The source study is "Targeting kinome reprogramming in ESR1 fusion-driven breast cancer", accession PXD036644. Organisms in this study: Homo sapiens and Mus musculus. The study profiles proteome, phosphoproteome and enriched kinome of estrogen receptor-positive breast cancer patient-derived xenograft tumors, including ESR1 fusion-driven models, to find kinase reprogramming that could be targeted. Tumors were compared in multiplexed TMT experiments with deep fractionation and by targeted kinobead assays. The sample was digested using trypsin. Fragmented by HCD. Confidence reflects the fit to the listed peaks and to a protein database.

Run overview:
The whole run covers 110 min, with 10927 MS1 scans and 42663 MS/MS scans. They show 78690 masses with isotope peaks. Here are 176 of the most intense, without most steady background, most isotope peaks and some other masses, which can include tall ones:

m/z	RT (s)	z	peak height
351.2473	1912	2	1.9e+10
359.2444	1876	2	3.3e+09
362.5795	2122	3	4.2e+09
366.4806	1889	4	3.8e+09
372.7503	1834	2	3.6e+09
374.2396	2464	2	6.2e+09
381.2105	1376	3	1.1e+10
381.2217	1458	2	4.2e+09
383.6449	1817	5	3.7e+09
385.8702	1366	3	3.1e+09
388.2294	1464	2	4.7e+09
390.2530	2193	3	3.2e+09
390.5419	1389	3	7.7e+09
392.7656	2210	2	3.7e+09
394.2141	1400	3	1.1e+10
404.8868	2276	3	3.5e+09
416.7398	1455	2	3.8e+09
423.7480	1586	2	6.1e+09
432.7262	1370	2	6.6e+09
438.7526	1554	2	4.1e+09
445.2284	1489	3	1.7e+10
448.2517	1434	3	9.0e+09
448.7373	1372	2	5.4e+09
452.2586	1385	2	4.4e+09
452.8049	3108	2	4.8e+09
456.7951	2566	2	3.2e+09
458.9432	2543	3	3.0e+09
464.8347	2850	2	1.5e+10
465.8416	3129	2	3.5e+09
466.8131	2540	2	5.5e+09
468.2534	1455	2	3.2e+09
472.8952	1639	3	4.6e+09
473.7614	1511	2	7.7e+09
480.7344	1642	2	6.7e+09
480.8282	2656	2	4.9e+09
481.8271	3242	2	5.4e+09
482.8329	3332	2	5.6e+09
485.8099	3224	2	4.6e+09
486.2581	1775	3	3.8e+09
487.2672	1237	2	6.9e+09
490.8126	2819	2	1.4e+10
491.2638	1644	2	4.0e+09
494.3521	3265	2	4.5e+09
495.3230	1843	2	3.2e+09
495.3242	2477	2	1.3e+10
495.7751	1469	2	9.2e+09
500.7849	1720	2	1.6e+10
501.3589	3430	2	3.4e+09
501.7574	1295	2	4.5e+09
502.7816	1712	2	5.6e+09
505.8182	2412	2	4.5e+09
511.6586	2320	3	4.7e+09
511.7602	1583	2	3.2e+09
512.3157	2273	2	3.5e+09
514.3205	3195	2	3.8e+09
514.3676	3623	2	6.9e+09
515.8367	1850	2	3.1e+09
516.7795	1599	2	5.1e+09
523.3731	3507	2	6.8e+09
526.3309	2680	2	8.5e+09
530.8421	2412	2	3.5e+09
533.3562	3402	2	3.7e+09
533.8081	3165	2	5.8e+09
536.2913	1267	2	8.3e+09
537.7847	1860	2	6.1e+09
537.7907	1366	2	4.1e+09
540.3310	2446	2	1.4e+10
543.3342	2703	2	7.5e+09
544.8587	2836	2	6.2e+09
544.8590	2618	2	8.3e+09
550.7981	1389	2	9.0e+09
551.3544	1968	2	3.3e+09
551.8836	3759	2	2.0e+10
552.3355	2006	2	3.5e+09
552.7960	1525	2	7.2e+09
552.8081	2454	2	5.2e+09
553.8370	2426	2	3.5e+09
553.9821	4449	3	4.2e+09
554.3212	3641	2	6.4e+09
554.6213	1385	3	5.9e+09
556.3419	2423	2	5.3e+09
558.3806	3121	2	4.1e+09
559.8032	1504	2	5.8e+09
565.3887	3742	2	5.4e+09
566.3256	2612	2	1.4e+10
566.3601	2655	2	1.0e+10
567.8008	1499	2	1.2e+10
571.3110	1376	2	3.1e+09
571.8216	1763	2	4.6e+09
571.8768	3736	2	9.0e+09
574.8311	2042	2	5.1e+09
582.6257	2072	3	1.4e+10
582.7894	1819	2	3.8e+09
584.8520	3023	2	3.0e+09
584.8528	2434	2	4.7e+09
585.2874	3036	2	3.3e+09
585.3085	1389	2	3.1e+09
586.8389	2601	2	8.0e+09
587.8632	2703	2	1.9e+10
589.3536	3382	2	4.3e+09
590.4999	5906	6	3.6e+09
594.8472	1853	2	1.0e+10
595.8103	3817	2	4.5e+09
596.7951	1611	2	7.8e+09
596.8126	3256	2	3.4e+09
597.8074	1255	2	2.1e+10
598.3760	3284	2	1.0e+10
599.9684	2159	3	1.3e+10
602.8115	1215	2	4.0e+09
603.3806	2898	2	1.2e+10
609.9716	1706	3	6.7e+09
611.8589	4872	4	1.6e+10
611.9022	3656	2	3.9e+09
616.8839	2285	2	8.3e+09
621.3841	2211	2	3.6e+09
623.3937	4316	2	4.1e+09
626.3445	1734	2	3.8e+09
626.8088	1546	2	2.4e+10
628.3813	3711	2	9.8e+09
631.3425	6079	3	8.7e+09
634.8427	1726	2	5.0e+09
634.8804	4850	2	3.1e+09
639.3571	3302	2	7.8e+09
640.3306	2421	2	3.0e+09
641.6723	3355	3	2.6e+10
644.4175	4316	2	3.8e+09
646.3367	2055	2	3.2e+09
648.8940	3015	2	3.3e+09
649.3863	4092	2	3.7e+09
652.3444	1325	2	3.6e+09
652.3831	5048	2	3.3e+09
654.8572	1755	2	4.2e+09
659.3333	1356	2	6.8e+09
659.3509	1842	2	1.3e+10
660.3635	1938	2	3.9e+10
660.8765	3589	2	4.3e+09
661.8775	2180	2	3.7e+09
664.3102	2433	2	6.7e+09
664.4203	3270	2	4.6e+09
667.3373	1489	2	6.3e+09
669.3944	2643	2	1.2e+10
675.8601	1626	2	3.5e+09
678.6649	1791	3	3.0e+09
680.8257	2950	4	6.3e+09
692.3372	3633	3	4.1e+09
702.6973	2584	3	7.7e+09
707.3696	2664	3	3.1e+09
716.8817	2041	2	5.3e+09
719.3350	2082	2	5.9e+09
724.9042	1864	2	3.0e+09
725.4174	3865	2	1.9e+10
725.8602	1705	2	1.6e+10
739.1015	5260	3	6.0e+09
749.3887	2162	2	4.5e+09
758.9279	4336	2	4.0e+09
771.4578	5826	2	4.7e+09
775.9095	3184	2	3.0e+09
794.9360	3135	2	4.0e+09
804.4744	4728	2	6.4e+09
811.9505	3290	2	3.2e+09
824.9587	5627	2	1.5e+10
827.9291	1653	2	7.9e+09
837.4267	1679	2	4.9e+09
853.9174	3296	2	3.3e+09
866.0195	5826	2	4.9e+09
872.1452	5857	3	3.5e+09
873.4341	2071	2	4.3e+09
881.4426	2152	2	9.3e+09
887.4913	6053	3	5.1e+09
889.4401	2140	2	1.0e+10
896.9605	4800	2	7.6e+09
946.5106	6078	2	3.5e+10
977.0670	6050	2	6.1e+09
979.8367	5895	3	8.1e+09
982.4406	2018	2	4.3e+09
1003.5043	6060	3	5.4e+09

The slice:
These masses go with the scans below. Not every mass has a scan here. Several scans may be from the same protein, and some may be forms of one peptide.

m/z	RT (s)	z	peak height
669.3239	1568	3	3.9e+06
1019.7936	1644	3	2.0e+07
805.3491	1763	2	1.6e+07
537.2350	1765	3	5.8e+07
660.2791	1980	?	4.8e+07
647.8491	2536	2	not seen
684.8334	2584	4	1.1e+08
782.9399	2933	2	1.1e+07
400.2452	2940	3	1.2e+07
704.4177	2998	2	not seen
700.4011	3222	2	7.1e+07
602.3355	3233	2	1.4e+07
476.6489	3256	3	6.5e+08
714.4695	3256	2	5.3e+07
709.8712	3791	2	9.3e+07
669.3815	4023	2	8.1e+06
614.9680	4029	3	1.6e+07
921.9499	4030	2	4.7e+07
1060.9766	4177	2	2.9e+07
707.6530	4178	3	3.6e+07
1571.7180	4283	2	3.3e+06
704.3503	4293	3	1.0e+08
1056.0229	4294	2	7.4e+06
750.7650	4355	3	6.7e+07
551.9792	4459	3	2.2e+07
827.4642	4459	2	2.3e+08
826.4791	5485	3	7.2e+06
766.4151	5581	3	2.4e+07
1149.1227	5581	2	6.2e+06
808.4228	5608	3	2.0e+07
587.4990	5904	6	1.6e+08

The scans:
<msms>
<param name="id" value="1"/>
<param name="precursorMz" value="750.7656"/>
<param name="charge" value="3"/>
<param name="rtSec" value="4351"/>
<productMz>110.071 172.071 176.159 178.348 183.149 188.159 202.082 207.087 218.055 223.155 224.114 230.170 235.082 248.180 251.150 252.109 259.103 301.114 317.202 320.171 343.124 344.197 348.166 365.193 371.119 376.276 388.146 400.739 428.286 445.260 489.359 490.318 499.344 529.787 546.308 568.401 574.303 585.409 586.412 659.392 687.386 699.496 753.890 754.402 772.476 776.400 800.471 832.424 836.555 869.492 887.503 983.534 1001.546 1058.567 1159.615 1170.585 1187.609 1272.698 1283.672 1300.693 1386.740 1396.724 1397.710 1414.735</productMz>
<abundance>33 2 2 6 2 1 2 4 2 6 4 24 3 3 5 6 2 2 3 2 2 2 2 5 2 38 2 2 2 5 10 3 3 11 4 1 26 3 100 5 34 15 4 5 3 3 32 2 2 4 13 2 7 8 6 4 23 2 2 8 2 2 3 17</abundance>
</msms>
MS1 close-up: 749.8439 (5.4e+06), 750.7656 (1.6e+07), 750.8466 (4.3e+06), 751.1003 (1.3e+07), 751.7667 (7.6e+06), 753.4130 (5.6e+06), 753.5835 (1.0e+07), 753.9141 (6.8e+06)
Likeliest peptide: [TMT6plex]-SQELLSNGELNHLPLK[TMT6plex] [high]
From: Nucleolar transcription factor 1 (UBTF, P17480)
Fragment annotation: y3 at 586.412, y1 at 376.276, b4 at 687.386, H immonium at 110.071, b5 at 800.471, b3 at 574.303, whole tag at 230.170, b9 at 1187.609, b11 at 1414.735, y4 at 699.496, b6 at 887.503, y2 at 489.359, b8 at 1058.567, b10 at 1300.693, b7 at 1001.546, internal-NH at 252.109, a9 at 1159.615, internal-HL-CO at 223.155, b2 at 445.260, internal-HL at 251.150, a4 at 659.392, internal-LNH at 365.193, a3 at 546.308, internal-NH-CO at 224.114, b6-H2O at 869.492, b9-NH3 at 1170.585, b1 at 317.202, b11-NH3 at 1397.710, a5 at 772.476, b12++ at 776.400, a11 at 1386.740, internal-SNG at 259.103, b7-H2O at 983.534, y5 at 836.555, internal-NGE at 301.114, internal-SN at 202.082, internal-SNGE at 388.146, b11-H2O at 1396.724, b10-NH3 at 1283.672, internal-NG at 172.071, a10 at 1272.698, y3-H2O at 568.401

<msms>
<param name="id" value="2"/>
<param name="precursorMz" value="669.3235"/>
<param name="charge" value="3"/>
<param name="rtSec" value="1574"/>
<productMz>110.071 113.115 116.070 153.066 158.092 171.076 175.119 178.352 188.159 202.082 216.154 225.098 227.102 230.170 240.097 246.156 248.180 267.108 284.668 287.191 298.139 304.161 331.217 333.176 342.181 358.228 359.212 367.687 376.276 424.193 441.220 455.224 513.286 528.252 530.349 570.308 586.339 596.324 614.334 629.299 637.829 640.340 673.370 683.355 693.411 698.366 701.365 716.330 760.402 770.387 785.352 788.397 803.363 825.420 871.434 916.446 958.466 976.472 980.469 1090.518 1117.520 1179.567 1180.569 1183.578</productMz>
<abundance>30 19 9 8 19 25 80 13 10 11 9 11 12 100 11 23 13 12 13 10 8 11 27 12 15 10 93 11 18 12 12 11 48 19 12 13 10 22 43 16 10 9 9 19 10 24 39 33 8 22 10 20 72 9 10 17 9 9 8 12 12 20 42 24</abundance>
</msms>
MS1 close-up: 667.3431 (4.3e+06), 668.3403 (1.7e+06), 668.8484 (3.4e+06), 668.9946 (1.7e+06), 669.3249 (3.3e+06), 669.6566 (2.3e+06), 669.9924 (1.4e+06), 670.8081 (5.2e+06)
Likeliest peptide: [TMT6plex]-EPGTSSTSNLSSTSHER [high]
From: Mucin-16 (MUC16, Q8WXI7)
Fragment annotation: whole tag at 230.170, b1 at 359.212, y1 at 175.119, y7 at 803.363, b3 at 513.286, b4 at 614.334, b5 at 701.365, y6 at 716.330, H immonium at 110.071, a1 at 331.217, b6-H2O at 770.387, b4-H2O at 596.324, b6 at 788.397, b5-H2O at 683.355, y1-NH3 at 158.092, y4 at 528.252, y8 at 916.446, y5 at 629.299, y3-NH3 at 424.193, y3 at 441.220, b9 at 1090.518, internal-HE at 267.108, y10 at 1117.520, internal-SH at 225.098, internal-SN at 202.082, y2 at 304.161, y7-H2O at 785.352, b7-H2O at 871.434, a4 at 586.339, b8 at 976.472, b8-H2O at 958.466, a5 at 673.370, a6 at 760.402

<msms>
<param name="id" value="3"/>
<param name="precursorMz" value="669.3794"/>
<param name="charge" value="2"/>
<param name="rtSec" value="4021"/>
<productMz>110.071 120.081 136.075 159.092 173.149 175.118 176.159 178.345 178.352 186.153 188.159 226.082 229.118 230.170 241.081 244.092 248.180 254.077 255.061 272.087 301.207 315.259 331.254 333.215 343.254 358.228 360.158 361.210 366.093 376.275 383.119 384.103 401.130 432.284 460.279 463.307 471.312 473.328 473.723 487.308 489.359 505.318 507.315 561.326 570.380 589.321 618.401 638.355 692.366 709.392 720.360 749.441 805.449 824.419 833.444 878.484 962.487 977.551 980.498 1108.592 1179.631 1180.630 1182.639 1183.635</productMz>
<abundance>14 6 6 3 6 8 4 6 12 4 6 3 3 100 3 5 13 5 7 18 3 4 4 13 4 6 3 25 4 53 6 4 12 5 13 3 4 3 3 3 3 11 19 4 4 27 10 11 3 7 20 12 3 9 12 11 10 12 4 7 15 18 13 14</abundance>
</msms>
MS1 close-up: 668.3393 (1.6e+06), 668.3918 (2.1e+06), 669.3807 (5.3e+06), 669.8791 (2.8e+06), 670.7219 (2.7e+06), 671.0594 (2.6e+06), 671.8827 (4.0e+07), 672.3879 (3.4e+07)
Likeliest peptide: [TMT6plex]-MVEMLEK[TMT6plex] [high]
From: p21-activated protein kinase-interacting protein 1 (PAK1IP1, Q9NWT1)
Fragment annotation: whole tag at 230.170, y1 at 376.275, b3 at 589.321, b1 at 361.210, b4 at 720.360, b2 at 460.279, a1 at 333.215, y4 at 749.441, b5 at 833.444, y6 at 977.551, y5 at 878.484, y2 at 505.318, y3 at 618.401, b6 at 962.487, a2 at 432.284, a3 at 561.326, a4 at 692.366, a5 at 805.449, internal-VEM at 360.158, y2-H2O at 487.308

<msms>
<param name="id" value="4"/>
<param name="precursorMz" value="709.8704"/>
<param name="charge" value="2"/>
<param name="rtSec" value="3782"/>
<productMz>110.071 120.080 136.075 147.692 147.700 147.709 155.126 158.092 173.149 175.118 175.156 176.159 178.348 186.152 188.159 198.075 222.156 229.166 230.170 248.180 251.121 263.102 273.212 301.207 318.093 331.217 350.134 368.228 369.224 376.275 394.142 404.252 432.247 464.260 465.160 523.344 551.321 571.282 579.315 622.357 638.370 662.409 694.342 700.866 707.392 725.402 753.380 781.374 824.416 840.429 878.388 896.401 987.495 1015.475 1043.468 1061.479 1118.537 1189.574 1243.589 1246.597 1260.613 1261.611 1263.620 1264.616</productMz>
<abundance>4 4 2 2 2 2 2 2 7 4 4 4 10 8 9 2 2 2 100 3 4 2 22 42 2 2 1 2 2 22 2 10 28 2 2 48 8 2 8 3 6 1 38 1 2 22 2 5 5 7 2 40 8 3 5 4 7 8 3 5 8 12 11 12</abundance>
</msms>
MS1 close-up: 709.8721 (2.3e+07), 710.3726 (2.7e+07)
Likeliest peptide: [TMT6plex]-AMFDSDFK[TMT6plex] [high]
From: PCI domain-containing protein 2 (PCID2, Q5JVF3)
Fragment annotation: whole tag at 230.170, y2 at 523.344, b1 at 301.207, b6 at 896.401, b4 at 694.342, b2 at 432.247, y4 at 725.402, y1 at 376.275, a1 at 273.212, a2 at 404.252, a3 at 551.321, b3 at 579.315, y6 at 987.495, y7 at 1118.537, y5 at 840.429, y3 at 638.370, b5 at 781.374, b7 at 1043.468, F immonium at 120.080, a7 at 1015.475, internal-FD at 263.102, b6-H2O at 878.388, a5 at 753.380, internal-FDSD at 465.160, internal-DSD at 318.093, y4-H2O at 707.392, internal-MFD at 394.142, p-H2O++ at 700.866, internal-FDS at 350.134

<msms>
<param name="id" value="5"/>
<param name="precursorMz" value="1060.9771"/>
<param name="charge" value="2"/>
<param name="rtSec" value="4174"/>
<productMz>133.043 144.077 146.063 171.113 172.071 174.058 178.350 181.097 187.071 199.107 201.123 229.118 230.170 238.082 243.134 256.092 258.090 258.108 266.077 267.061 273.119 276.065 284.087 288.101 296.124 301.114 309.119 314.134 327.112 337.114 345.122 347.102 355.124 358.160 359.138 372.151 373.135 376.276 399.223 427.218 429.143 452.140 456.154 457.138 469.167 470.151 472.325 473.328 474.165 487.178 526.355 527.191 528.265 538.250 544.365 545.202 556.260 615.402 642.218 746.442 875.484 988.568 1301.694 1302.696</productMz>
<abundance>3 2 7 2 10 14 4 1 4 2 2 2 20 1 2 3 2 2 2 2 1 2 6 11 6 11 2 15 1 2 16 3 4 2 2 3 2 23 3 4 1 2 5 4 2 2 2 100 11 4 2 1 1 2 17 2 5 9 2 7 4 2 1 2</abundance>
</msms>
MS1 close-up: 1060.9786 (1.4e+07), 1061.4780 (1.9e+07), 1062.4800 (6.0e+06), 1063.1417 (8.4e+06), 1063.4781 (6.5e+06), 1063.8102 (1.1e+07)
Likeliest peptide: [Acetyl]-MNGEADC[Carbamidomethyl]PTDLEMAAPK[TMT6plex] [high]
From: Nucleolar transcription factor 1 (UBTF, P17480)
Fragment annotation: y2 at 473.328, y1 at 376.276, whole tag at 230.170, y3 at 544.365, b3 at 345.122, internal-PTD at 314.134, b1 at 174.058, b4 at 474.165, internal-NGE at 301.114, b2 at 288.101, internal-NG at 172.071, y4 at 615.402, a1 at 146.063, y5 at 746.442, internal-PTD-H2O at 296.124, internal-PTDLE at 556.260, b4-H2O at 456.154, b4-NH3 at 457.138, y6 at 875.484, internal-GE at 187.071, internal-PTDL at 427.218, internal-ADC[Carbamidomethyl] at 347.102, C(cam) immonium at 133.043, internal-NGEA at 372.151, internal-DC[Carbamidomethyl] at 276.065, internal-PT at 199.107, internal-DLE at 358.160, internal-GEA at 258.108, y10 M+1 at 1302.696, y7 at 988.568, b5 at 545.202, internal-C[Carbamidomethyl]PT at 359.138, y3-H2O at 526.355, internal-PT-CO at 171.113, internal-GEAD at 373.135, internal-DL at 229.118, internal-LE at 243.134, b6-H2O at 642.218, internal-C[Carbamidomethyl]P at 258.090, internal-DL-CO at 201.123, internal-NG-CO at 144.077, b3-H2O at 327.112, b5-H2O at 527.191, internal-PT-H2O at 181.097, y10 at 1301.694

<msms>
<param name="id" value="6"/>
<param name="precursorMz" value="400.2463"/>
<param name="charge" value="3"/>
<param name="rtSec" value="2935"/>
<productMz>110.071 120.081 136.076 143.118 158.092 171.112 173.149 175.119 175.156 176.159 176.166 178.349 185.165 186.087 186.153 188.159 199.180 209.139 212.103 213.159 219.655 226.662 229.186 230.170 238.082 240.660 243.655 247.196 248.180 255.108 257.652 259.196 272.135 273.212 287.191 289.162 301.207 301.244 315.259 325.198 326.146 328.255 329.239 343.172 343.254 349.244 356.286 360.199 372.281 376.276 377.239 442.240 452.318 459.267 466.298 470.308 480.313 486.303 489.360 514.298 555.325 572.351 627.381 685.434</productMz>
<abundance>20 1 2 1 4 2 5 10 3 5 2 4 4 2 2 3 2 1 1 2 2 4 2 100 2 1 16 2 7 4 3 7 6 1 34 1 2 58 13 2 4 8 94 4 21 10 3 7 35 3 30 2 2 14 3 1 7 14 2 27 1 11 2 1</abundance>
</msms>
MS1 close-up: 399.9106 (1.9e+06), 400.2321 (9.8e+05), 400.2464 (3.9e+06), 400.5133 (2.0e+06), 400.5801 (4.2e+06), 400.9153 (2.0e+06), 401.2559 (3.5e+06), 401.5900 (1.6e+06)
Likeliest peptide: [TMT6plex]-FHILVANR [medium]; alternatively [TMT6plex]-FHLLVANR [very low]
From: TOM1-like protein 2 (TOM1L2, Q6ZVM7)
Fragment annotation (top candidate): whole tag at 230.170, b1 at 377.239, b2 at 514.298, H immonium at 110.071, a2 at 486.303, y4 at 459.267, y5 at 572.351, a1 at 349.244, y1 at 175.119, y3 at 360.199, y2-NH3 at 272.135, y3-NH3 at 343.172, y1-NH3 at 158.092, b2++ at 257.652, y4-NH3 at 442.240, b3 at 627.381, y6 at 685.434, y2 at 289.162, F immonium at 120.081, y5-NH3 at 555.325

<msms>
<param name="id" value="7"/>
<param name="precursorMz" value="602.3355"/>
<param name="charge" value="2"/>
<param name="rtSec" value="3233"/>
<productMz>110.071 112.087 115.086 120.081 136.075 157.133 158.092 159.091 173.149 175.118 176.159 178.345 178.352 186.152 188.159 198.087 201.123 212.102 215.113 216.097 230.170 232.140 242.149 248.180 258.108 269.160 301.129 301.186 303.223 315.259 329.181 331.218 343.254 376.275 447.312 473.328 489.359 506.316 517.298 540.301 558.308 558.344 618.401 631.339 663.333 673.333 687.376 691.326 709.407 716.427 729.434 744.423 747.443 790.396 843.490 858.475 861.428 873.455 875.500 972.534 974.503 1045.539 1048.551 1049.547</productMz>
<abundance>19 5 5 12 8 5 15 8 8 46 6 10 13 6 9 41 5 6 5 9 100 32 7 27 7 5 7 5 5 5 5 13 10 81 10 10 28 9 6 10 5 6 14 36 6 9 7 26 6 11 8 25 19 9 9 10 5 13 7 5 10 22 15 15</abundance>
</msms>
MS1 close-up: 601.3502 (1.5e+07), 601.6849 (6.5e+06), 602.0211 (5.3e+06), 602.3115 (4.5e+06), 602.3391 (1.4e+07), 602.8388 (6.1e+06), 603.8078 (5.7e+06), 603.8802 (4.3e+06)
Likeliest peptide: [TMT6plex]-TWNLVEGR [high]
From: p21-activated protein kinase-interacting protein 1 (PAK1IP1, Q9NWT1)
Fragment annotation: whole tag at 230.170, y1 at 175.118, b3 at 631.339, y2 at 232.140, b4 at 744.423, y1-NH3 at 158.092, b1 at 331.218, y7 at 873.455, a4 at 716.427, b5 at 843.490, W immonium at 159.091, y6 at 687.376, b2 at 517.298, a1 at 303.223, y2-NH3 at 215.113, R-NH3 immonium at 112.087, b6 at 972.534

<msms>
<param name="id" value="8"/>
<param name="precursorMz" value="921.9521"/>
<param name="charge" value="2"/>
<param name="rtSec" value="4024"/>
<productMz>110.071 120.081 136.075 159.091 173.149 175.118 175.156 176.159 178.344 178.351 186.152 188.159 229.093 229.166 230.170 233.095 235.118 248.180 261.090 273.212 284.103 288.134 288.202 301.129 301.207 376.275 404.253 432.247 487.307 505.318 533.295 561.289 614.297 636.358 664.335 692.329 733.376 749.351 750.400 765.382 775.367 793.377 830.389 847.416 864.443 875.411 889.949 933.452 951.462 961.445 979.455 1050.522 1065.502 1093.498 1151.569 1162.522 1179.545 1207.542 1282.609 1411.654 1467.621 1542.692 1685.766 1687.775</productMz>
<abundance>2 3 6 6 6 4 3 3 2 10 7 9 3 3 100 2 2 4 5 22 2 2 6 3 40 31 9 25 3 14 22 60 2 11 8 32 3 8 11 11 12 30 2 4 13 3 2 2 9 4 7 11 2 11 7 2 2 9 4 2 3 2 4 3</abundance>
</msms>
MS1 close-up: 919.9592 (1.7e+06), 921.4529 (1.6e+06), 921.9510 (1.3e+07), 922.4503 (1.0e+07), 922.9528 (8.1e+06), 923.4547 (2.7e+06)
Likeliest peptide: [TMT6plex]-AMEMTWNNMEK[TMT6plex] [high]
From: Nucleolar transcription factor 1 (UBTF, P17480)
Fragment annotation: whole tag at 230.170, b3 at 561.289, b1 at 301.207, b4 at 692.329, y1 at 376.275, b5 at 793.377, b2 at 432.247, a1 at 273.212, a3 at 533.295, y2 at 505.318, y5 at 864.443, b5-H2O at 775.367, a5 at 765.382, y3 at 636.358, y4 at 750.400, b7 at 1093.498, y6 at 1050.522, b8 at 1207.542, a2 at 404.253, a6 at 951.462, a4 at 664.335, b6 at 979.455, y7 at 1151.569, W immonium at 159.091, internal-ME at 261.090, b6-H2O at 961.445, y8 at 1282.609, y5-NH3 at 847.416, y4-NH3 at 733.376, y2-H2O at 487.307, internal-WN at 301.129, b10 at 1467.621, internal-NN at 229.093, internal-TW at 288.134, a7 at 1065.502, a8 at 1179.545, y9 at 1411.654, internal-MT at 233.095, y10 at 1542.692

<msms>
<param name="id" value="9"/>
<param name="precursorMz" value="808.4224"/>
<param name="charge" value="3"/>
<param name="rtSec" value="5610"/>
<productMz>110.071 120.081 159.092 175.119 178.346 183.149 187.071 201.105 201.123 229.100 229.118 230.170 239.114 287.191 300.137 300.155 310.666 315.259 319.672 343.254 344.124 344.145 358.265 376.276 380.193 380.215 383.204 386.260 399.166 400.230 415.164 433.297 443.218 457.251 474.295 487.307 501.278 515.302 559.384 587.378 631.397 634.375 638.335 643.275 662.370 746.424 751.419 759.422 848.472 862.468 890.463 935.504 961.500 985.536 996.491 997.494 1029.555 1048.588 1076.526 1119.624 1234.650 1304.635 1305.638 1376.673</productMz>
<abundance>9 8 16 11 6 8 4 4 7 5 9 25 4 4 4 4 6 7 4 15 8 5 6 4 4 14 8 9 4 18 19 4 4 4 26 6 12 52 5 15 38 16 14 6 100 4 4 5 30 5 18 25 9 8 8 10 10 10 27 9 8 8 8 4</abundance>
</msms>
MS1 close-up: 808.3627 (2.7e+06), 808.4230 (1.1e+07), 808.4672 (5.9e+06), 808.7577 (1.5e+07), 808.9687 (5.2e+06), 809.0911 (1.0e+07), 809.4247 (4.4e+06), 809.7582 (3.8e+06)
Likeliest peptide: [TMT6plex]-GVEFPMADLDALSPIHTPQR [high]
From: TOM1-like protein 2 (TOM1L2, Q6ZVM7)
Fragment annotation: b4 at 662.370, b3 at 515.302, y7 at 848.472, b8 at 1076.526, y8 at 935.504, whole tag at 230.170, internal-PMAD at 415.164, y3 at 400.230, b6 at 890.463, a4 at 634.375, y5 at 638.335, y4 at 501.278, y1 at 175.119, y9 at 1048.588, b7 at 961.500, y10 at 1119.624, b2 at 386.260, internal-VE at 229.118, H immonium at 110.071, F immonium at 120.081, y11 at 1234.650, b10 M+1 at 1305.638, y3-NH3 at 383.204, b10 at 1304.635, internal-LS at 201.123, internal-PMADLD at 643.275, a3 at 487.307, a2 at 358.265, y5-H2O++ at 310.666, internal-PM at 229.100, internal-DLD at 344.145, a6 at 862.468, b5 at 759.422, b1 at 287.191, internal-PMA at 300.137, internal-PM-CO at 201.105, y6 at 751.419, internal-HT at 239.114, internal-AD at 187.071, internal-ADL at 300.155, y5++ at 319.672
Probable co-eluting peptide: [TMT6plex]-IMLPWDPTGK[TMT6plex], 2+, precursor 808.47. Ions: y1 at 376.276, y2 at 433.297, b2 at 474.295, b3 at 587.378, y4 at 631.397, y5 at 746.424, b6 at 985.536, y7 at 1029.555

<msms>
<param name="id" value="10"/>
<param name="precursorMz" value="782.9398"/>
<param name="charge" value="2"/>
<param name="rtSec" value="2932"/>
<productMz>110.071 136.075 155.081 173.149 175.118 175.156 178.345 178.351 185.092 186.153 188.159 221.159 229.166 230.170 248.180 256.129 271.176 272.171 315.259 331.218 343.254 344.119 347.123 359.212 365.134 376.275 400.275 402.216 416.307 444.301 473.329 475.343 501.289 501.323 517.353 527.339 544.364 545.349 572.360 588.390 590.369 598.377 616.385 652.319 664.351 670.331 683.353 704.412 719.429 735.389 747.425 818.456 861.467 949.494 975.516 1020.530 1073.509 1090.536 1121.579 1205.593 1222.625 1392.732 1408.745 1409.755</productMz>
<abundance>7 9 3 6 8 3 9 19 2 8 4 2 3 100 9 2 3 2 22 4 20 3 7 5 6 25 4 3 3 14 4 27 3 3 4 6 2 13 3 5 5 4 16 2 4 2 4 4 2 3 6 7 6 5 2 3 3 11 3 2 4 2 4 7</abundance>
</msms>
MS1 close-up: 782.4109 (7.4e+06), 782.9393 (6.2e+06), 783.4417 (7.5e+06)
Likeliest peptide: [TMT6plex]-ITTAMNNDVK[TMT6plex] [high]
From: Mucin-16 (MUC16, Q8WXI7)
Fragment annotation: whole tag at 230.170, y2 at 475.343, y1 at 376.275, a1 at 315.259, b1 at 343.254, b4 at 616.385, b2 at 444.301, b3 at 545.349, b8 at 1090.536, y5 at 818.456, b5 at 747.425, b3-H2O at 527.339, b6 at 861.467, y6 at 949.494, a4 at 588.390, y3 at 590.369, y9 at 1222.625, y4 at 704.412, b4-H2O at 598.377, a3 at 517.353, y3-H2O at 572.360, y8 at 1121.579, b8-NH3 at 1073.509, y7 at 1020.530, a2 at 416.307, internal-NND at 344.119, y9-NH3 at 1205.593, b7 at 975.516, a5 at 719.429

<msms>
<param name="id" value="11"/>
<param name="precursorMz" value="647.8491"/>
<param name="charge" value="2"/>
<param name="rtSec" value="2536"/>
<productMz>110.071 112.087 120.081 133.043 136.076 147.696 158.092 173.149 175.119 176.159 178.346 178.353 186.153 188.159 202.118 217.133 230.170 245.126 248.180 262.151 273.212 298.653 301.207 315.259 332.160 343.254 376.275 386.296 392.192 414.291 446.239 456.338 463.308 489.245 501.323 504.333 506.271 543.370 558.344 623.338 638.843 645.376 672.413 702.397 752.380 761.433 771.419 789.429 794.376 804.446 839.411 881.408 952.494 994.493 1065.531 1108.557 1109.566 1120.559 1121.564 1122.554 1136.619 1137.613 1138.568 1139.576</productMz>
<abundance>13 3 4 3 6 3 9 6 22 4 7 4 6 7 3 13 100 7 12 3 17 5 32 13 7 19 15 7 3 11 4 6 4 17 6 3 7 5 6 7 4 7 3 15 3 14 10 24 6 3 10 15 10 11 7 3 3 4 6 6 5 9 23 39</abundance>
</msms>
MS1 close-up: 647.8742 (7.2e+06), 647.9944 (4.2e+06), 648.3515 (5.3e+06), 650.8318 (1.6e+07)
Likeliest peptide: [TMT6plex]-AISGSGSPFSR [high]
From: Mucin-16 (MUC16, Q8WXI7)
Fragment annotation: whole tag at 230.170, b1 at 301.207, b7 at 789.429, y1 at 175.119, y4-NH3 at 489.245, a1 at 273.212, b6 at 702.397, y9 at 881.408, a7 at 761.433, b2 at 414.291, y10 at 994.493, b7-H2O at 771.419, y1-NH3 at 158.092, y2-NH3 at 245.126, y4 at 506.271, b5 at 645.376, a2 at 386.296, internal-SPF at 332.160, b4 at 558.344, b3 at 501.323, y8 at 794.376, F immonium at 120.081, p-H2O++ at 638.843, y2 at 262.151, R-NH3 immonium at 112.087, y3-NH3 at 392.192
Probable co-eluting peptide: [TMT6plex]-IISEC[Carbamidomethyl]SK[TMT6plex], 2+, precursor 647.87. Ions: y1 at 376.275, b2 at 456.338, y2 at 463.308, b3 at 543.370, y3 at 623.338, b4 at 672.413, y4 at 752.380, y5 at 839.411, y6 at 952.494

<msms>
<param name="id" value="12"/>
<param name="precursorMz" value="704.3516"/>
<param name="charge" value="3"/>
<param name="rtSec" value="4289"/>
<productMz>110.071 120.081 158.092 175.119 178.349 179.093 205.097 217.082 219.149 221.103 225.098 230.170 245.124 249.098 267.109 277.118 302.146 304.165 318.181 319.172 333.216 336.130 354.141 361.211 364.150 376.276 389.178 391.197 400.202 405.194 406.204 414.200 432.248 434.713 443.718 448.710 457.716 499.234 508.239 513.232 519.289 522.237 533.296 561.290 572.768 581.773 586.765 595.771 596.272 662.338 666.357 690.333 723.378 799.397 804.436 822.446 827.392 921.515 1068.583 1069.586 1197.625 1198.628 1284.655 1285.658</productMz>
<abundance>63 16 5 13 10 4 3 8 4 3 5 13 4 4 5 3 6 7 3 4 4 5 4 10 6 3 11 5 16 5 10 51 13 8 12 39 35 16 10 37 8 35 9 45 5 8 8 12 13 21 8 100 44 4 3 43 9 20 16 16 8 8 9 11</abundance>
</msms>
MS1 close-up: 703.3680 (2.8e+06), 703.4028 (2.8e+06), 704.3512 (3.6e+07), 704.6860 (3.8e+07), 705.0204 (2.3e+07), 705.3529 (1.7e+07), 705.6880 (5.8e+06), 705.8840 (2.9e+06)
Likeliest peptide: [TMT6plex]-MAEEHSEFVVGFISGSR [high]
From: Uridine 5'-monophosphate synthase (UMPS, P11172)
Fragment annotation: b4 at 690.333, H immonium at 110.071, b5++ at 414.200, b3 at 561.290, y7 at 723.378, y8 at 822.446, b6-H2O++ at 448.710, b7-H2O++ at 513.232, b6++ at 457.716, b7++ at 522.237, a4 at 662.338, y9 at 921.515, y10 M+1 at 1069.586, F immonium at 120.081, y10 at 1068.583, b8++ M+1 at 596.272, b2 at 432.248, y1 at 175.119, whole tag at 230.170, b8++ at 595.771, y12 M+1 at 1285.658, y4-NH3 at 389.178, b1 at 361.211, y4 at 406.204, y12 at 1284.655, a3 at 533.296, b5 at 827.392, y11 M+1 at 1198.628, y11 at 1197.625, y5 at 519.289, internal-SE at 217.082, b8-H2O++ at 586.765, y6 at 666.357, internal-VGF at 304.165, internal-SEF at 364.150, y3-NH3 at 302.146, y1-NH3 at 158.092, internal-EH at 267.109, b5-H2O++ at 405.194, internal-HS at 225.098, internal-EHS-H2O at 336.130, y2-NH3 at 245.124, a5 at 799.397, internal-EHS at 354.141, y3 at 319.172, a1 at 333.216, internal-EH-H2O at 249.098, internal-EF at 277.118, y8-H2O at 804.436, internal-GF at 205.097, internal-GFI at 318.181

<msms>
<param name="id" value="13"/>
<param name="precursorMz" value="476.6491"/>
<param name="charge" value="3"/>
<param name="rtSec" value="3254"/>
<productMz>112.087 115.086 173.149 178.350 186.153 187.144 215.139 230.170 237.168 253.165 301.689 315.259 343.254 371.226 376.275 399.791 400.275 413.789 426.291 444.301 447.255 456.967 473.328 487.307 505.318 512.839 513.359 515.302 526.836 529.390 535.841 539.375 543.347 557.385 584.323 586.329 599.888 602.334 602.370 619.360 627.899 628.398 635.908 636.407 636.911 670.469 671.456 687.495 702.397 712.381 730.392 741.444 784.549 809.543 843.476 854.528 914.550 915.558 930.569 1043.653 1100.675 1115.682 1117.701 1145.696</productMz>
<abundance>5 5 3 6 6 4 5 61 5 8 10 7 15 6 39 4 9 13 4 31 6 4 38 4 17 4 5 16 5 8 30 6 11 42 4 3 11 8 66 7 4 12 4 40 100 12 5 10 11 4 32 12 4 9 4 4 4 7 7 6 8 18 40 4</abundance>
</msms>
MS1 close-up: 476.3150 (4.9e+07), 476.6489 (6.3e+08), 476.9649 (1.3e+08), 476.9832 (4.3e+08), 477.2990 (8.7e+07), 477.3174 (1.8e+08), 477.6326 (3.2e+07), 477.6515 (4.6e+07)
Likeliest peptide: [TMT6plex]-LTLLRPEK[TMT6plex] [fairly high]; alternatively [TMT6plex]-ITLLRPEK[TMT6plex] [very low]
From: Mucin-16 (MUC16, Q8WXI7)
Fragment annotation (top candidate): y3 at 602.370, whole tag at 230.170, b3 at 557.385, y1 at 376.275, b2 at 444.301, y2 at 505.318, b1 at 343.254, b5++ at 413.789, b4 at 670.469, y4-NH3 at 741.444, y7++ at 543.347, y3++ at 301.689, b5-NH3 at 809.543, y2++ at 253.165, a3 at 529.390, a1 at 315.259, y4-NH3++ at 371.226, b3-H2O at 539.375, R-NH3 immonium at 112.087, b7++ at 526.836, y2-H2O at 487.307, b2-H2O at 426.291, y5-NH3 at 854.528

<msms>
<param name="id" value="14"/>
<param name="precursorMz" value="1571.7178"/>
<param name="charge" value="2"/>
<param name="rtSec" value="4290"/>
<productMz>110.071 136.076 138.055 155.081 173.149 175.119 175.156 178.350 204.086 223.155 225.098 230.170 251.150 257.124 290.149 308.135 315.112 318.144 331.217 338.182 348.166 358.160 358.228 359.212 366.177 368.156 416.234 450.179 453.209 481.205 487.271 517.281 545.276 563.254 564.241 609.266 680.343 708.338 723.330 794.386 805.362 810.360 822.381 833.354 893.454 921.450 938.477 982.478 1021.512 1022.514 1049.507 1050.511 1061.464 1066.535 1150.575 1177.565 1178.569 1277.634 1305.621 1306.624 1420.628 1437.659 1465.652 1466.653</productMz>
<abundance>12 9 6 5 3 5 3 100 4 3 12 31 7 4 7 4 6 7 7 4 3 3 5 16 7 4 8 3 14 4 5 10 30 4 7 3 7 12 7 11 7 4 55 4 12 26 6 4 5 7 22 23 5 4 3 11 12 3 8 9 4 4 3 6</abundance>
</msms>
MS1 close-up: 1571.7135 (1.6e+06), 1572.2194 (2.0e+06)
Likeliest peptide: [TMT6plex]-EGEYNVQQQC[Carbamidomethyl]PGYYQSHLDLEDLQ [fairly high]
From: Mucin-16 (MUC16, Q8WXI7)
Fragment annotation: b5 at 822.381, whole tag at 230.170, b3 at 545.276, b6 at 921.450, b7 M+1 at 1050.511, b7 at 1049.507, b1 at 359.212, internal-SHLD at 453.209, H immonium at 110.071, a6 at 893.454, b8 M+1 at 1178.569, b4 at 708.338, b8 at 1177.565, a5 at 794.386, a3 at 517.281, b9 M+1 at 1306.624, Y immonium at 136.076, b9 at 1305.621, b2 at 416.234, a1 at 331.217, internal-HLD at 366.177, b5-NH3 at 805.362, internal-PGY at 318.144, a4 at 680.343, a7 M+1 at 1022.514, internal-C[Carbamidomethyl]PG at 315.112, b10 M+1 at 1466.653, a7 at 1021.512, internal-SHL at 338.182, y8 at 982.478, a10 at 1437.659, internal-PGYY at 481.205, b10 at 1465.652, y3-NH3 at 358.160, a9 at 1277.634, internal-PGYYQ at 609.266

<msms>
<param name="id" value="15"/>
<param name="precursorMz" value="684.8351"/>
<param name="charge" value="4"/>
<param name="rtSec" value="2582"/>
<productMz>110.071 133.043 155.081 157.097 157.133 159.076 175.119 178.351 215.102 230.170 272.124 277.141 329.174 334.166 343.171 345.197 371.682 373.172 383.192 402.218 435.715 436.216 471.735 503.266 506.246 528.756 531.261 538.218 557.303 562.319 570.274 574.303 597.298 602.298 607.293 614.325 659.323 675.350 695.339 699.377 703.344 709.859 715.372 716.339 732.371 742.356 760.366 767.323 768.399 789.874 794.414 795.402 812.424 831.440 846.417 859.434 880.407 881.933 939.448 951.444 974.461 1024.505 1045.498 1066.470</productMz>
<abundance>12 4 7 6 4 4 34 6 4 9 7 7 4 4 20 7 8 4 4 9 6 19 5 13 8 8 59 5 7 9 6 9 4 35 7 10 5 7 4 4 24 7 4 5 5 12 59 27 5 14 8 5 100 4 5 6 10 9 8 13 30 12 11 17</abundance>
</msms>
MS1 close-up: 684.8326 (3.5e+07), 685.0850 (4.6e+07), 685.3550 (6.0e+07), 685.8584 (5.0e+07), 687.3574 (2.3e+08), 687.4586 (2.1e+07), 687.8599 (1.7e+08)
Likeliest peptide: [TMT6plex]-DGEATGVDAIC[Carbamidomethyl]THRPDPTGPGLDR [high]
From: Mucin-16 (MUC16, Q8WXI7)
Fragment annotation: y8 at 812.424, b6 at 760.366, b3 at 531.261, b4 at 602.298, y1 at 175.119, b8 at 974.461, b5 at 703.344, y14++ at 789.874, a3 at 503.266, H immonium at 110.071, y10 at 1024.505, b6-H2O at 742.356, b9 at 1045.498, y6 at 614.325, a4 at 574.303, b2 at 402.218, y16++ at 881.933, whole tag at 230.170, y8-H2O at 794.414, internal-HRPD at 506.246, y17++ at 939.448, internal-GVD at 272.124, b1 at 345.197, y13++ at 709.859, internal-GP at 155.081, y5 at 557.303, a5 at 675.350, b7 at 859.434, internal-GV at 157.097, y15++ at 846.417, a6 at 732.371, y8-NH3 at 795.402, y7 at 715.372, a7 at 831.440, y6-NH3 at 597.298, internal-TGVD at 373.172, internal-PGLD at 383.192, internal-TG at 159.076, C(cam) immonium at 133.043, internal-VD at 215.102

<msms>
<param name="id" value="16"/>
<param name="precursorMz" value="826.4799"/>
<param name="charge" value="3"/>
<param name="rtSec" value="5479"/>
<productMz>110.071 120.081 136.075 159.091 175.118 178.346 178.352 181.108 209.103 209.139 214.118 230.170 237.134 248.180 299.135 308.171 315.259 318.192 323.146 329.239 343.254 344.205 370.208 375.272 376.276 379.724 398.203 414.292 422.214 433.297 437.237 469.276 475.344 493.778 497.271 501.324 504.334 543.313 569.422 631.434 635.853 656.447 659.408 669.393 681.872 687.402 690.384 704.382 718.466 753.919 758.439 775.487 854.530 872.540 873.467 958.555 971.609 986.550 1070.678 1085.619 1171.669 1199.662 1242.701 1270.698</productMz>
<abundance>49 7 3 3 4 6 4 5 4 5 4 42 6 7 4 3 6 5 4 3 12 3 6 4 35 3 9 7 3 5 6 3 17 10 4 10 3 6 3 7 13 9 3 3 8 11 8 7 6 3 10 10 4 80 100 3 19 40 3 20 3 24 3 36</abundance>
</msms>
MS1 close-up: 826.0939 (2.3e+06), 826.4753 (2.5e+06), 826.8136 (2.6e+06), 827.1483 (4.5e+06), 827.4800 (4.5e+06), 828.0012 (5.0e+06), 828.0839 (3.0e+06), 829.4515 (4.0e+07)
Likeliest peptide: [TMT6plex]-IASWADLVNAHVVPGSGVVK[TMT6plex] [medium]; alternatively [TMT6plex]-IASWADIVNAHVVPGSGVVK[TMT6plex] [very low]
From: Uridine 5'-monophosphate synthase (UMPS, P11172)
Fragment annotation (top candidate): b6 at 873.467, y7 at 872.540, H immonium at 110.071, whole tag at 230.170, b7 at 986.550, b10 at 1270.698, y1 at 376.276, b9 at 1199.662, b8 at 1085.619, y8 at 971.609, y2 at 475.344, b1 at 343.254, b4 at 687.402, b5 at 758.439, b3 at 501.324, y6 at 775.487, internal-PGSGV at 398.203, b2 at 414.292, b11++ at 704.382, y4 at 631.434, y5 at 718.466, a1 at 315.259, internal-HV at 237.134, internal-AH-CO at 181.108, internal-HV-CO at 209.139, internal-PGSGVV at 497.271, internal-VN at 214.118, internal-AH at 209.103, internal-NAH at 323.146, internal-PGSG at 299.135, y7-H2O at 854.530, internal-VNAH at 422.214, internal-AHV at 308.171, y9 at 1070.678, a7 at 958.555, a4 at 659.408, a10 at 1242.701, W immonium at 159.091, b12++ at 753.919, a9 at 1171.669, b4-H2O at 669.393

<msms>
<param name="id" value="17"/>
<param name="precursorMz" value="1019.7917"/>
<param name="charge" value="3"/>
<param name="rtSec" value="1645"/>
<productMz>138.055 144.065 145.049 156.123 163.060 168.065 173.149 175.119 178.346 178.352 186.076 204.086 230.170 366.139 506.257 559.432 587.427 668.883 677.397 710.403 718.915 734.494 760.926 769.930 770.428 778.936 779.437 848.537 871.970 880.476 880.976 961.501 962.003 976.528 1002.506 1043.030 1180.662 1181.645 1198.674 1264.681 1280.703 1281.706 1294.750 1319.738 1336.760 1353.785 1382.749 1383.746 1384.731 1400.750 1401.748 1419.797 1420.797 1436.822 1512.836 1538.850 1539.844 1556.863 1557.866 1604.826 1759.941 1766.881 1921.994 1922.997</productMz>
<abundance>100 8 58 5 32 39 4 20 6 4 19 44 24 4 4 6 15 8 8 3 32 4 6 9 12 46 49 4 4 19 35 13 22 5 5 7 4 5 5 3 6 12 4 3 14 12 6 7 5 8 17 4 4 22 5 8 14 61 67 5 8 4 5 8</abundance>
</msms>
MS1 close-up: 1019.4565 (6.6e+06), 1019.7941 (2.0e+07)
Likeliest peptide: [TMT6plex]-K[TMT6plex]FN[Glycan:HexNAc2Hex8]TTER selected as M+1 [fairly high]
From: Mucin-16 (MUC16, Q8WXI7)
Fragment annotation: HexNAc fragment at 138.055, Y1 M+1 at 1557.866, Y1 at 1556.863, Y1++ M+1 at 779.437, Y1++ at 778.936, HexNAc at 204.086, HexNAc-2H2O at 168.065, Y2++ M+1 at 880.976, whole tag at 230.170, Y3++ M+1 at 962.003, y1 at 175.119, Y2++ at 880.476, HexNAc-H2O at 186.076, b1 at 587.427, Y3++ at 961.501, Y0 at 1353.785, Y3 M+1 at 1922.997, HexNAc fragment at 144.065, Y0++ at 677.397, Y2 at 1759.941, a1 at 559.432, Y3 at 1921.994, HexHexNAc at 366.139, b2 at 734.494, y4 at 506.257, b3 at 848.537

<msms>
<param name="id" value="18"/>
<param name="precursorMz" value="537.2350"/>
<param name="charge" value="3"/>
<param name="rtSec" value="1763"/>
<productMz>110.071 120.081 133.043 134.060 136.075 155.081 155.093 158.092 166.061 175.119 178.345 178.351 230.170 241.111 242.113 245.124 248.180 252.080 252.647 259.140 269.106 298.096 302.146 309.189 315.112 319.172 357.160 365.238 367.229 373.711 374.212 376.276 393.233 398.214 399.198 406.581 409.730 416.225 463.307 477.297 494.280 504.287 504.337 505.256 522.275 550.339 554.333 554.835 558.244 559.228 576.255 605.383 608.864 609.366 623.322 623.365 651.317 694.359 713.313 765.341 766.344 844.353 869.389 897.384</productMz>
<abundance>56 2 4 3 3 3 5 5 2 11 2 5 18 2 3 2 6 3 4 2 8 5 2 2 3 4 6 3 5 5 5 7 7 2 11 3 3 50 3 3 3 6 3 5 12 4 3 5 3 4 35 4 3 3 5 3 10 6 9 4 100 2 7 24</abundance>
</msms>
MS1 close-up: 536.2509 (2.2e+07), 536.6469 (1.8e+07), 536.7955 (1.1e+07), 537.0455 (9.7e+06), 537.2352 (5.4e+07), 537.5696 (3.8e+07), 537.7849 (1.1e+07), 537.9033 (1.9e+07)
Likeliest peptide: [TMT6plex]-YEEDMHC[Carbamidomethyl]PGSR [high]
From: Mucin-16 (MUC16, Q8WXI7)
Fragment annotation: b4 at 766.344, H immonium at 110.071, y4 at 416.225, y5 at 576.255, b5 at 897.384, whole tag at 230.170, b2 at 522.275, y1 at 175.119, y4-NH3 at 399.198, b3 at 651.317, y6 at 713.313, internal-MH at 269.106, b1 at 393.233, a5 at 869.389, y6++ at 357.160, internal-HC[Carbamidomethyl] at 298.096, y1-NH3 at 158.092, a3 at 623.322, C(cam) immonium at 133.043, y3 at 319.172, y5-NH3 at 559.228, a1 at 365.238, a2 at 494.280, internal-PGS at 242.113, internal-PG at 155.081, Y immonium at 136.075, internal-C[Carbamidomethyl]PG at 315.112, y5-H2O at 558.244, y4-H2O at 398.214, y3-NH3 at 302.146, internal-MH-CO at 241.111, y7 at 844.353, y2-NH3 at 245.124

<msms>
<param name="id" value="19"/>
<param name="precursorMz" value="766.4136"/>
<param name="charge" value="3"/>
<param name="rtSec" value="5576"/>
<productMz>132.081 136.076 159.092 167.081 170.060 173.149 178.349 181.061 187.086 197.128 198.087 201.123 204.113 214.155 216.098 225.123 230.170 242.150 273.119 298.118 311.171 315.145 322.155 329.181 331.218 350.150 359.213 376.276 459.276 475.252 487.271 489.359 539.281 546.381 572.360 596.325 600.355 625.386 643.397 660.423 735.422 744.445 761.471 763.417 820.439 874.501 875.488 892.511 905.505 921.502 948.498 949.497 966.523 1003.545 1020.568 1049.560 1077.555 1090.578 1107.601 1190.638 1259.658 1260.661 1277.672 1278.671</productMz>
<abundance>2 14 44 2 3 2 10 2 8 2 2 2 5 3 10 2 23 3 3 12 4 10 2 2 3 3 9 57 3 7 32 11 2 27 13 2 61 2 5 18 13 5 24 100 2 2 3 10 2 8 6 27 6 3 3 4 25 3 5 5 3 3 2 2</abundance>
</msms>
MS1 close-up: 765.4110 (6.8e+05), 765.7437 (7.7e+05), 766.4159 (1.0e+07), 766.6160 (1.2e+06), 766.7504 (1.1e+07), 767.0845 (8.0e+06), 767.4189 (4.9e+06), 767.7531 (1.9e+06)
Likeliest peptide: [TMT6plex]-EQLYWQLSQMTNGIK[TMT6plex] [high]
From: Mucin-16 (MUC16, Q8WXI7)
Fragment annotation: b4 at 763.417, b3 at 600.355, y1 at 376.276, W immonium at 159.092, b2 at 487.271, y3 at 546.381, b5 at 949.497, b6 at 1077.555, y5 at 761.471, whole tag at 230.170, y4 at 660.423, Y immonium at 136.076, a4 at 735.422, a3 at 572.360, y2 at 489.359, internal-SQ at 216.098, y6 at 892.511, internal-WQ at 315.145, b1 at 359.213, a5 at 921.502, y8 at 1107.601, b7 at 1190.638, y5-NH3 at 744.445, y4-NH3 at 643.397, a6 at 1049.560, internal-QLS-H2O at 311.171, internal-TNG at 273.119, y7 at 1020.568, a2 at 459.276, y7-NH3 at 1003.545, y6-NH3 at 875.488, b8-H2O M+1 at 1260.661, y8-NH3 at 1090.578, internal-QL-CO at 214.155, a1 at 331.218, internal-QL at 242.150, b8-H2O at 1259.658, internal-YW at 350.150, internal-SQ-H2O at 198.087, internal-QLS at 329.181, internal-YW-CO at 322.155, b8 M+1 at 1278.671, b8 at 1277.672, internal-LS at 201.123, y6-H2O at 874.501

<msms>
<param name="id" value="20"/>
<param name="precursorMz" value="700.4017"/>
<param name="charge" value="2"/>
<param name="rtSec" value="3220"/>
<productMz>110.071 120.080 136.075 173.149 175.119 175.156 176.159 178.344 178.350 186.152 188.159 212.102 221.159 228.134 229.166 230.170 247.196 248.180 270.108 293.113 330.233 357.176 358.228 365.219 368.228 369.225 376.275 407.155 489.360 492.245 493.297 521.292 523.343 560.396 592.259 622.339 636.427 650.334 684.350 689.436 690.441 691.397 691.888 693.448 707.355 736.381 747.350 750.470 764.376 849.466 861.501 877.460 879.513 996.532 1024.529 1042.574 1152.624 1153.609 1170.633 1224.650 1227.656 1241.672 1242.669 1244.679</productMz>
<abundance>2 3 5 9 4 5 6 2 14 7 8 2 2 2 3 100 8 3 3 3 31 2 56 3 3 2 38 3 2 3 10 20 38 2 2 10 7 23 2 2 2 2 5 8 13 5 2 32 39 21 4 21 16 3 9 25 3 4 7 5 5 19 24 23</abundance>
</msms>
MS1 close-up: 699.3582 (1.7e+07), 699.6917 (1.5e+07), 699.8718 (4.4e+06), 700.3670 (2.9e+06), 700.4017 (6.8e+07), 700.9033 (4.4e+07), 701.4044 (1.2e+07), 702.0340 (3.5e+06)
Likeliest peptide: [TMT6plex]-QYEGGIFK[TMT6plex] [high]
From: Uridine 5'-monophosphate synthase (UMPS, P11172)
Fragment annotation: whole tag at 230.170, b1 at 358.228, b5 at 764.376, y2 at 523.343, y1 at 376.275, y5 at 750.470, a1 at 330.233, y7 at 1042.574, b3 at 650.334, b6 at 877.460, a6 at 849.466, b2 at 521.292, y6 at 879.513, b4 at 707.355, a3 at 622.339, a2 at 493.297, b7 at 1024.529, y4 at 693.448, y3 at 636.427, a5 at 736.381, Y immonium at 136.075, p-NH3++ at 691.888, y6-H2O at 861.501, F immonium at 120.080, a7 at 996.532, internal-YE at 293.113, internal-YEGG at 407.155, p-H2O++ at 691.397, internal-EGGI at 357.176, b5-NH3 at 747.350, internal-GGI at 228.134

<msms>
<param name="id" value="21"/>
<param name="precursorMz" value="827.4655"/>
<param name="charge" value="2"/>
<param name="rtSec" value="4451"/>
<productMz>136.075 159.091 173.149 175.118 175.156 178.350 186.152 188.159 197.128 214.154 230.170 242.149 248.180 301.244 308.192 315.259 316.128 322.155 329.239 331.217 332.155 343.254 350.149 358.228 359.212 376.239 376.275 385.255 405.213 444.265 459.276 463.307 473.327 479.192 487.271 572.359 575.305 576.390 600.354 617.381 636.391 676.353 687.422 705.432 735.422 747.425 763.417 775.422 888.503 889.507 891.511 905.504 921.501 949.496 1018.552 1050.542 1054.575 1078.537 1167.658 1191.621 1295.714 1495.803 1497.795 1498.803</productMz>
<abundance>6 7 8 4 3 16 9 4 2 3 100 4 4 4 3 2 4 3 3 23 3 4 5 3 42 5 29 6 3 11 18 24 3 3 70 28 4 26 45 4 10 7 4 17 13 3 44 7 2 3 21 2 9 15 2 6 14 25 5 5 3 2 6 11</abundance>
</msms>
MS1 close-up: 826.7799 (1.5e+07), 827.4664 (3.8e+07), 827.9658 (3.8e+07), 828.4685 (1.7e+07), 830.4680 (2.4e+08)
Likeliest peptide: [TMT6plex]-EQLYWELSK[TMT6plex] [high]
From: Mucin-16 (MUC16, Q8WXI7)
Fragment annotation: whole tag at 230.170, b2 at 487.271, b3 at 600.354, b4 at 763.417, b1 at 359.212, y1 at 376.275, a3 at 572.359, y3 at 576.390, b6 at 1078.537, y2 at 463.307, a1 at 331.217, y5 at 891.511, a2 at 459.276, y4 at 705.432, b5 at 949.496, y6 at 1054.575, a4 at 735.422, a5 at 921.501, W immonium at 159.091, Y immonium at 136.075, a6 at 1050.542, b7 at 1191.621, y7 at 1167.658, internal-YW at 350.149, internal-QL at 242.149, y4-H2O at 687.422, internal-WE at 316.128, y8 at 1295.714, internal-YWE at 479.192, internal-QLY at 405.213, internal-QL-CO at 214.154, internal-YW-CO at 322.155

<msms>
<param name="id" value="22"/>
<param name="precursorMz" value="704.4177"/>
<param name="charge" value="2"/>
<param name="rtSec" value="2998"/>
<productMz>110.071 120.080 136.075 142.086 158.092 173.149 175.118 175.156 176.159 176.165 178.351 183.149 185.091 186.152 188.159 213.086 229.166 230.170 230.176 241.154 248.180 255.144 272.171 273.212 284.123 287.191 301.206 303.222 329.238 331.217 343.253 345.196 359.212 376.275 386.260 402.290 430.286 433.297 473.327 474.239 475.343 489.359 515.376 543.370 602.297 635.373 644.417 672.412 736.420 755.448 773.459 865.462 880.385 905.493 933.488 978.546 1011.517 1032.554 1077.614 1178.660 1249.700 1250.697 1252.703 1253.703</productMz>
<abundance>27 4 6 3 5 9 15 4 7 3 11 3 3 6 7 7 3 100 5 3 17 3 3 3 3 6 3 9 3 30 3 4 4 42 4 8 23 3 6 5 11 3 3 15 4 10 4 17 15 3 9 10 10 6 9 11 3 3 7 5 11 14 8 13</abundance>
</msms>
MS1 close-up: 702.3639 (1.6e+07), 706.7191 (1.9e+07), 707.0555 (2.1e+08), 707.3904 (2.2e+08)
Likeliest peptide: [TMT6plex]-TVLETC[Carbamidomethyl]VK[TMT6plex] [high]
From: TOM1-like protein 2 (TOM1L2, Q6ZVM7) (or a close relative)
Fragment annotation: whole tag at 230.170, y1 at 376.275, b1 at 331.217, b2 at 430.286, b4 at 672.412, b3 at 543.370, y4 at 736.420, y6 at 978.546, y2 at 475.343, y3 at 635.373, y5 at 865.462, a1 at 303.222, b6 at 933.488, b5 at 773.459, a2 at 402.290, y7 at 1077.614, a6 at 905.493, a4 at 644.417, b7 at 1032.554, a3 at 515.376, b5-H2O at 755.448

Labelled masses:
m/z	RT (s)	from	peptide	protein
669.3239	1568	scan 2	[TMT6plex]-EPGTSSTSNLSSTSHER	MUC16
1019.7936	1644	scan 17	[TMT6plex]-K[TMT6plex]FN[Glycan:HexNAc2Hex8]TTER selected as M+1	MUC16
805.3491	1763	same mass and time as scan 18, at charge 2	[TMT6plex]-YEEDMHC[Carbamidomethyl]PGSR	MUC16
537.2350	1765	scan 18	[TMT6plex]-YEEDMHC[Carbamidomethyl]PGSR	MUC16
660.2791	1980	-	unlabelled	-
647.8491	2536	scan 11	[TMT6plex]-AISGSGSPFSR	MUC16
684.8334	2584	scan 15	[TMT6plex]-DGEATGVDAIC[Carbamidomethyl]THRPDPTGPGLDR	MUC16
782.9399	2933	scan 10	[TMT6plex]-ITTAMNNDVK[TMT6plex]	MUC16
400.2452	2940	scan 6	[TMT6plex]-FHILVANR (I or L uncertain)	TOM1L2
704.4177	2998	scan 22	[TMT6plex]-TVLETC[Carbamidomethyl]VK[TMT6plex]	TOM1L2 (or a close relative)
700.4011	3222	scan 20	[TMT6plex]-QYEGGIFK[TMT6plex]	UMPS
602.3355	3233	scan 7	[TMT6plex]-TWNLVEGR	PAK1IP1
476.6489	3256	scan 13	[TMT6plex]-LTLLRPEK[TMT6plex]	MUC16
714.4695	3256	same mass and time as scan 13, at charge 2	[TMT6plex]-LTLLRPEK[TMT6plex]	MUC16
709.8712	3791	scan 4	[TMT6plex]-AMFDSDFK[TMT6plex]	PCID2
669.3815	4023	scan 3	[TMT6plex]-MVEMLEK[TMT6plex]	PAK1IP1
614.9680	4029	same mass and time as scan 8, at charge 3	[TMT6plex]-AMEMTWNNMEK[TMT6plex]	UBTF
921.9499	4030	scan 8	[TMT6plex]-AMEMTWNNMEK[TMT6plex]	UBTF
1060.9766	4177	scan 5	[Acetyl]-MNGEADC[Carbamidomethyl]PTDLEMAAPK[TMT6plex]	UBTF
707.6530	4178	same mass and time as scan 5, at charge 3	[Acetyl]-MNGEADC[Carbamidomethyl]PTDLEMAAPK[TMT6plex]	UBTF
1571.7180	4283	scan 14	[TMT6plex]-EGEYNVQQQC[Carbamidomethyl]PGYYQSHLDLEDLQ	MUC16
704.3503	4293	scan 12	[TMT6plex]-MAEEHSEFVVGFISGSR	UMPS
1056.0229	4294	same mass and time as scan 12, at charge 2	[TMT6plex]-MAEEHSEFVVGFISGSR	UMPS
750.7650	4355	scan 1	[TMT6plex]-SQELLSNGELNHLPLK[TMT6plex]	UBTF
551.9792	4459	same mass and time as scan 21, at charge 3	[TMT6plex]-EQLYWELSK[TMT6plex]	MUC16
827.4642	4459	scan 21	[TMT6plex]-EQLYWELSK[TMT6plex]	MUC16
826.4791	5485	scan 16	[TMT6plex]-IASWADLVNAHVVPGSGVVK[TMT6plex] (I or L uncertain)	UMPS
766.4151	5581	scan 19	[TMT6plex]-EQLYWQLSQMTNGIK[TMT6plex]	MUC16
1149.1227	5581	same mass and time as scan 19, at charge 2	[TMT6plex]-EQLYWQLSQMTNGIK[TMT6plex]	MUC16
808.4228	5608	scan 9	[TMT6plex]-GVEFPMADLDALSPIHTPQR	TOM1L2
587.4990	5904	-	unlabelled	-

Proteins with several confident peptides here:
- Scans 1, 5 and 8: 3 peptides of Nucleolar transcription factor 1 (UBTF, P17480). These scans cover residues 1-17, 514-524 and 579-594 of its 764 residues.
- Scans 2, 10, 11, 13, 14, 15, 17, 18, 19 and 21: 10 peptides of Mucin-16 (MUC16, Q8WXI7). These scans cover residues 4720-4729, 8316-8332, 10297-10307, 12284-12291, 12316-12324, 12412-12418, 12712-12722, 13097-13111, 13852-13875 and 14484-14507 of its 14507 residues.
- Scans 3 and 7: 2 peptides of p21-activated protein kinase-interacting protein 1 (PAK1IP1, Q9NWT1). These scans cover residues 149-156 and 375-381 of its 392 residues.
- Scans 6, 9 and 22: 3 peptides of TOM1-like protein 2 (TOM1L2, Q6ZVM7). These scans cover residues 72-79, 85-92 and 148-167 of its 507 residues. 1 of the peptides could also come from a close relative.
- Scans 12, 16 and 20: 3 peptides of Uridine 5'-monophosphate synthase (UMPS, P11172). These scans cover residues 325-352 and 389-405 of its 480 residues.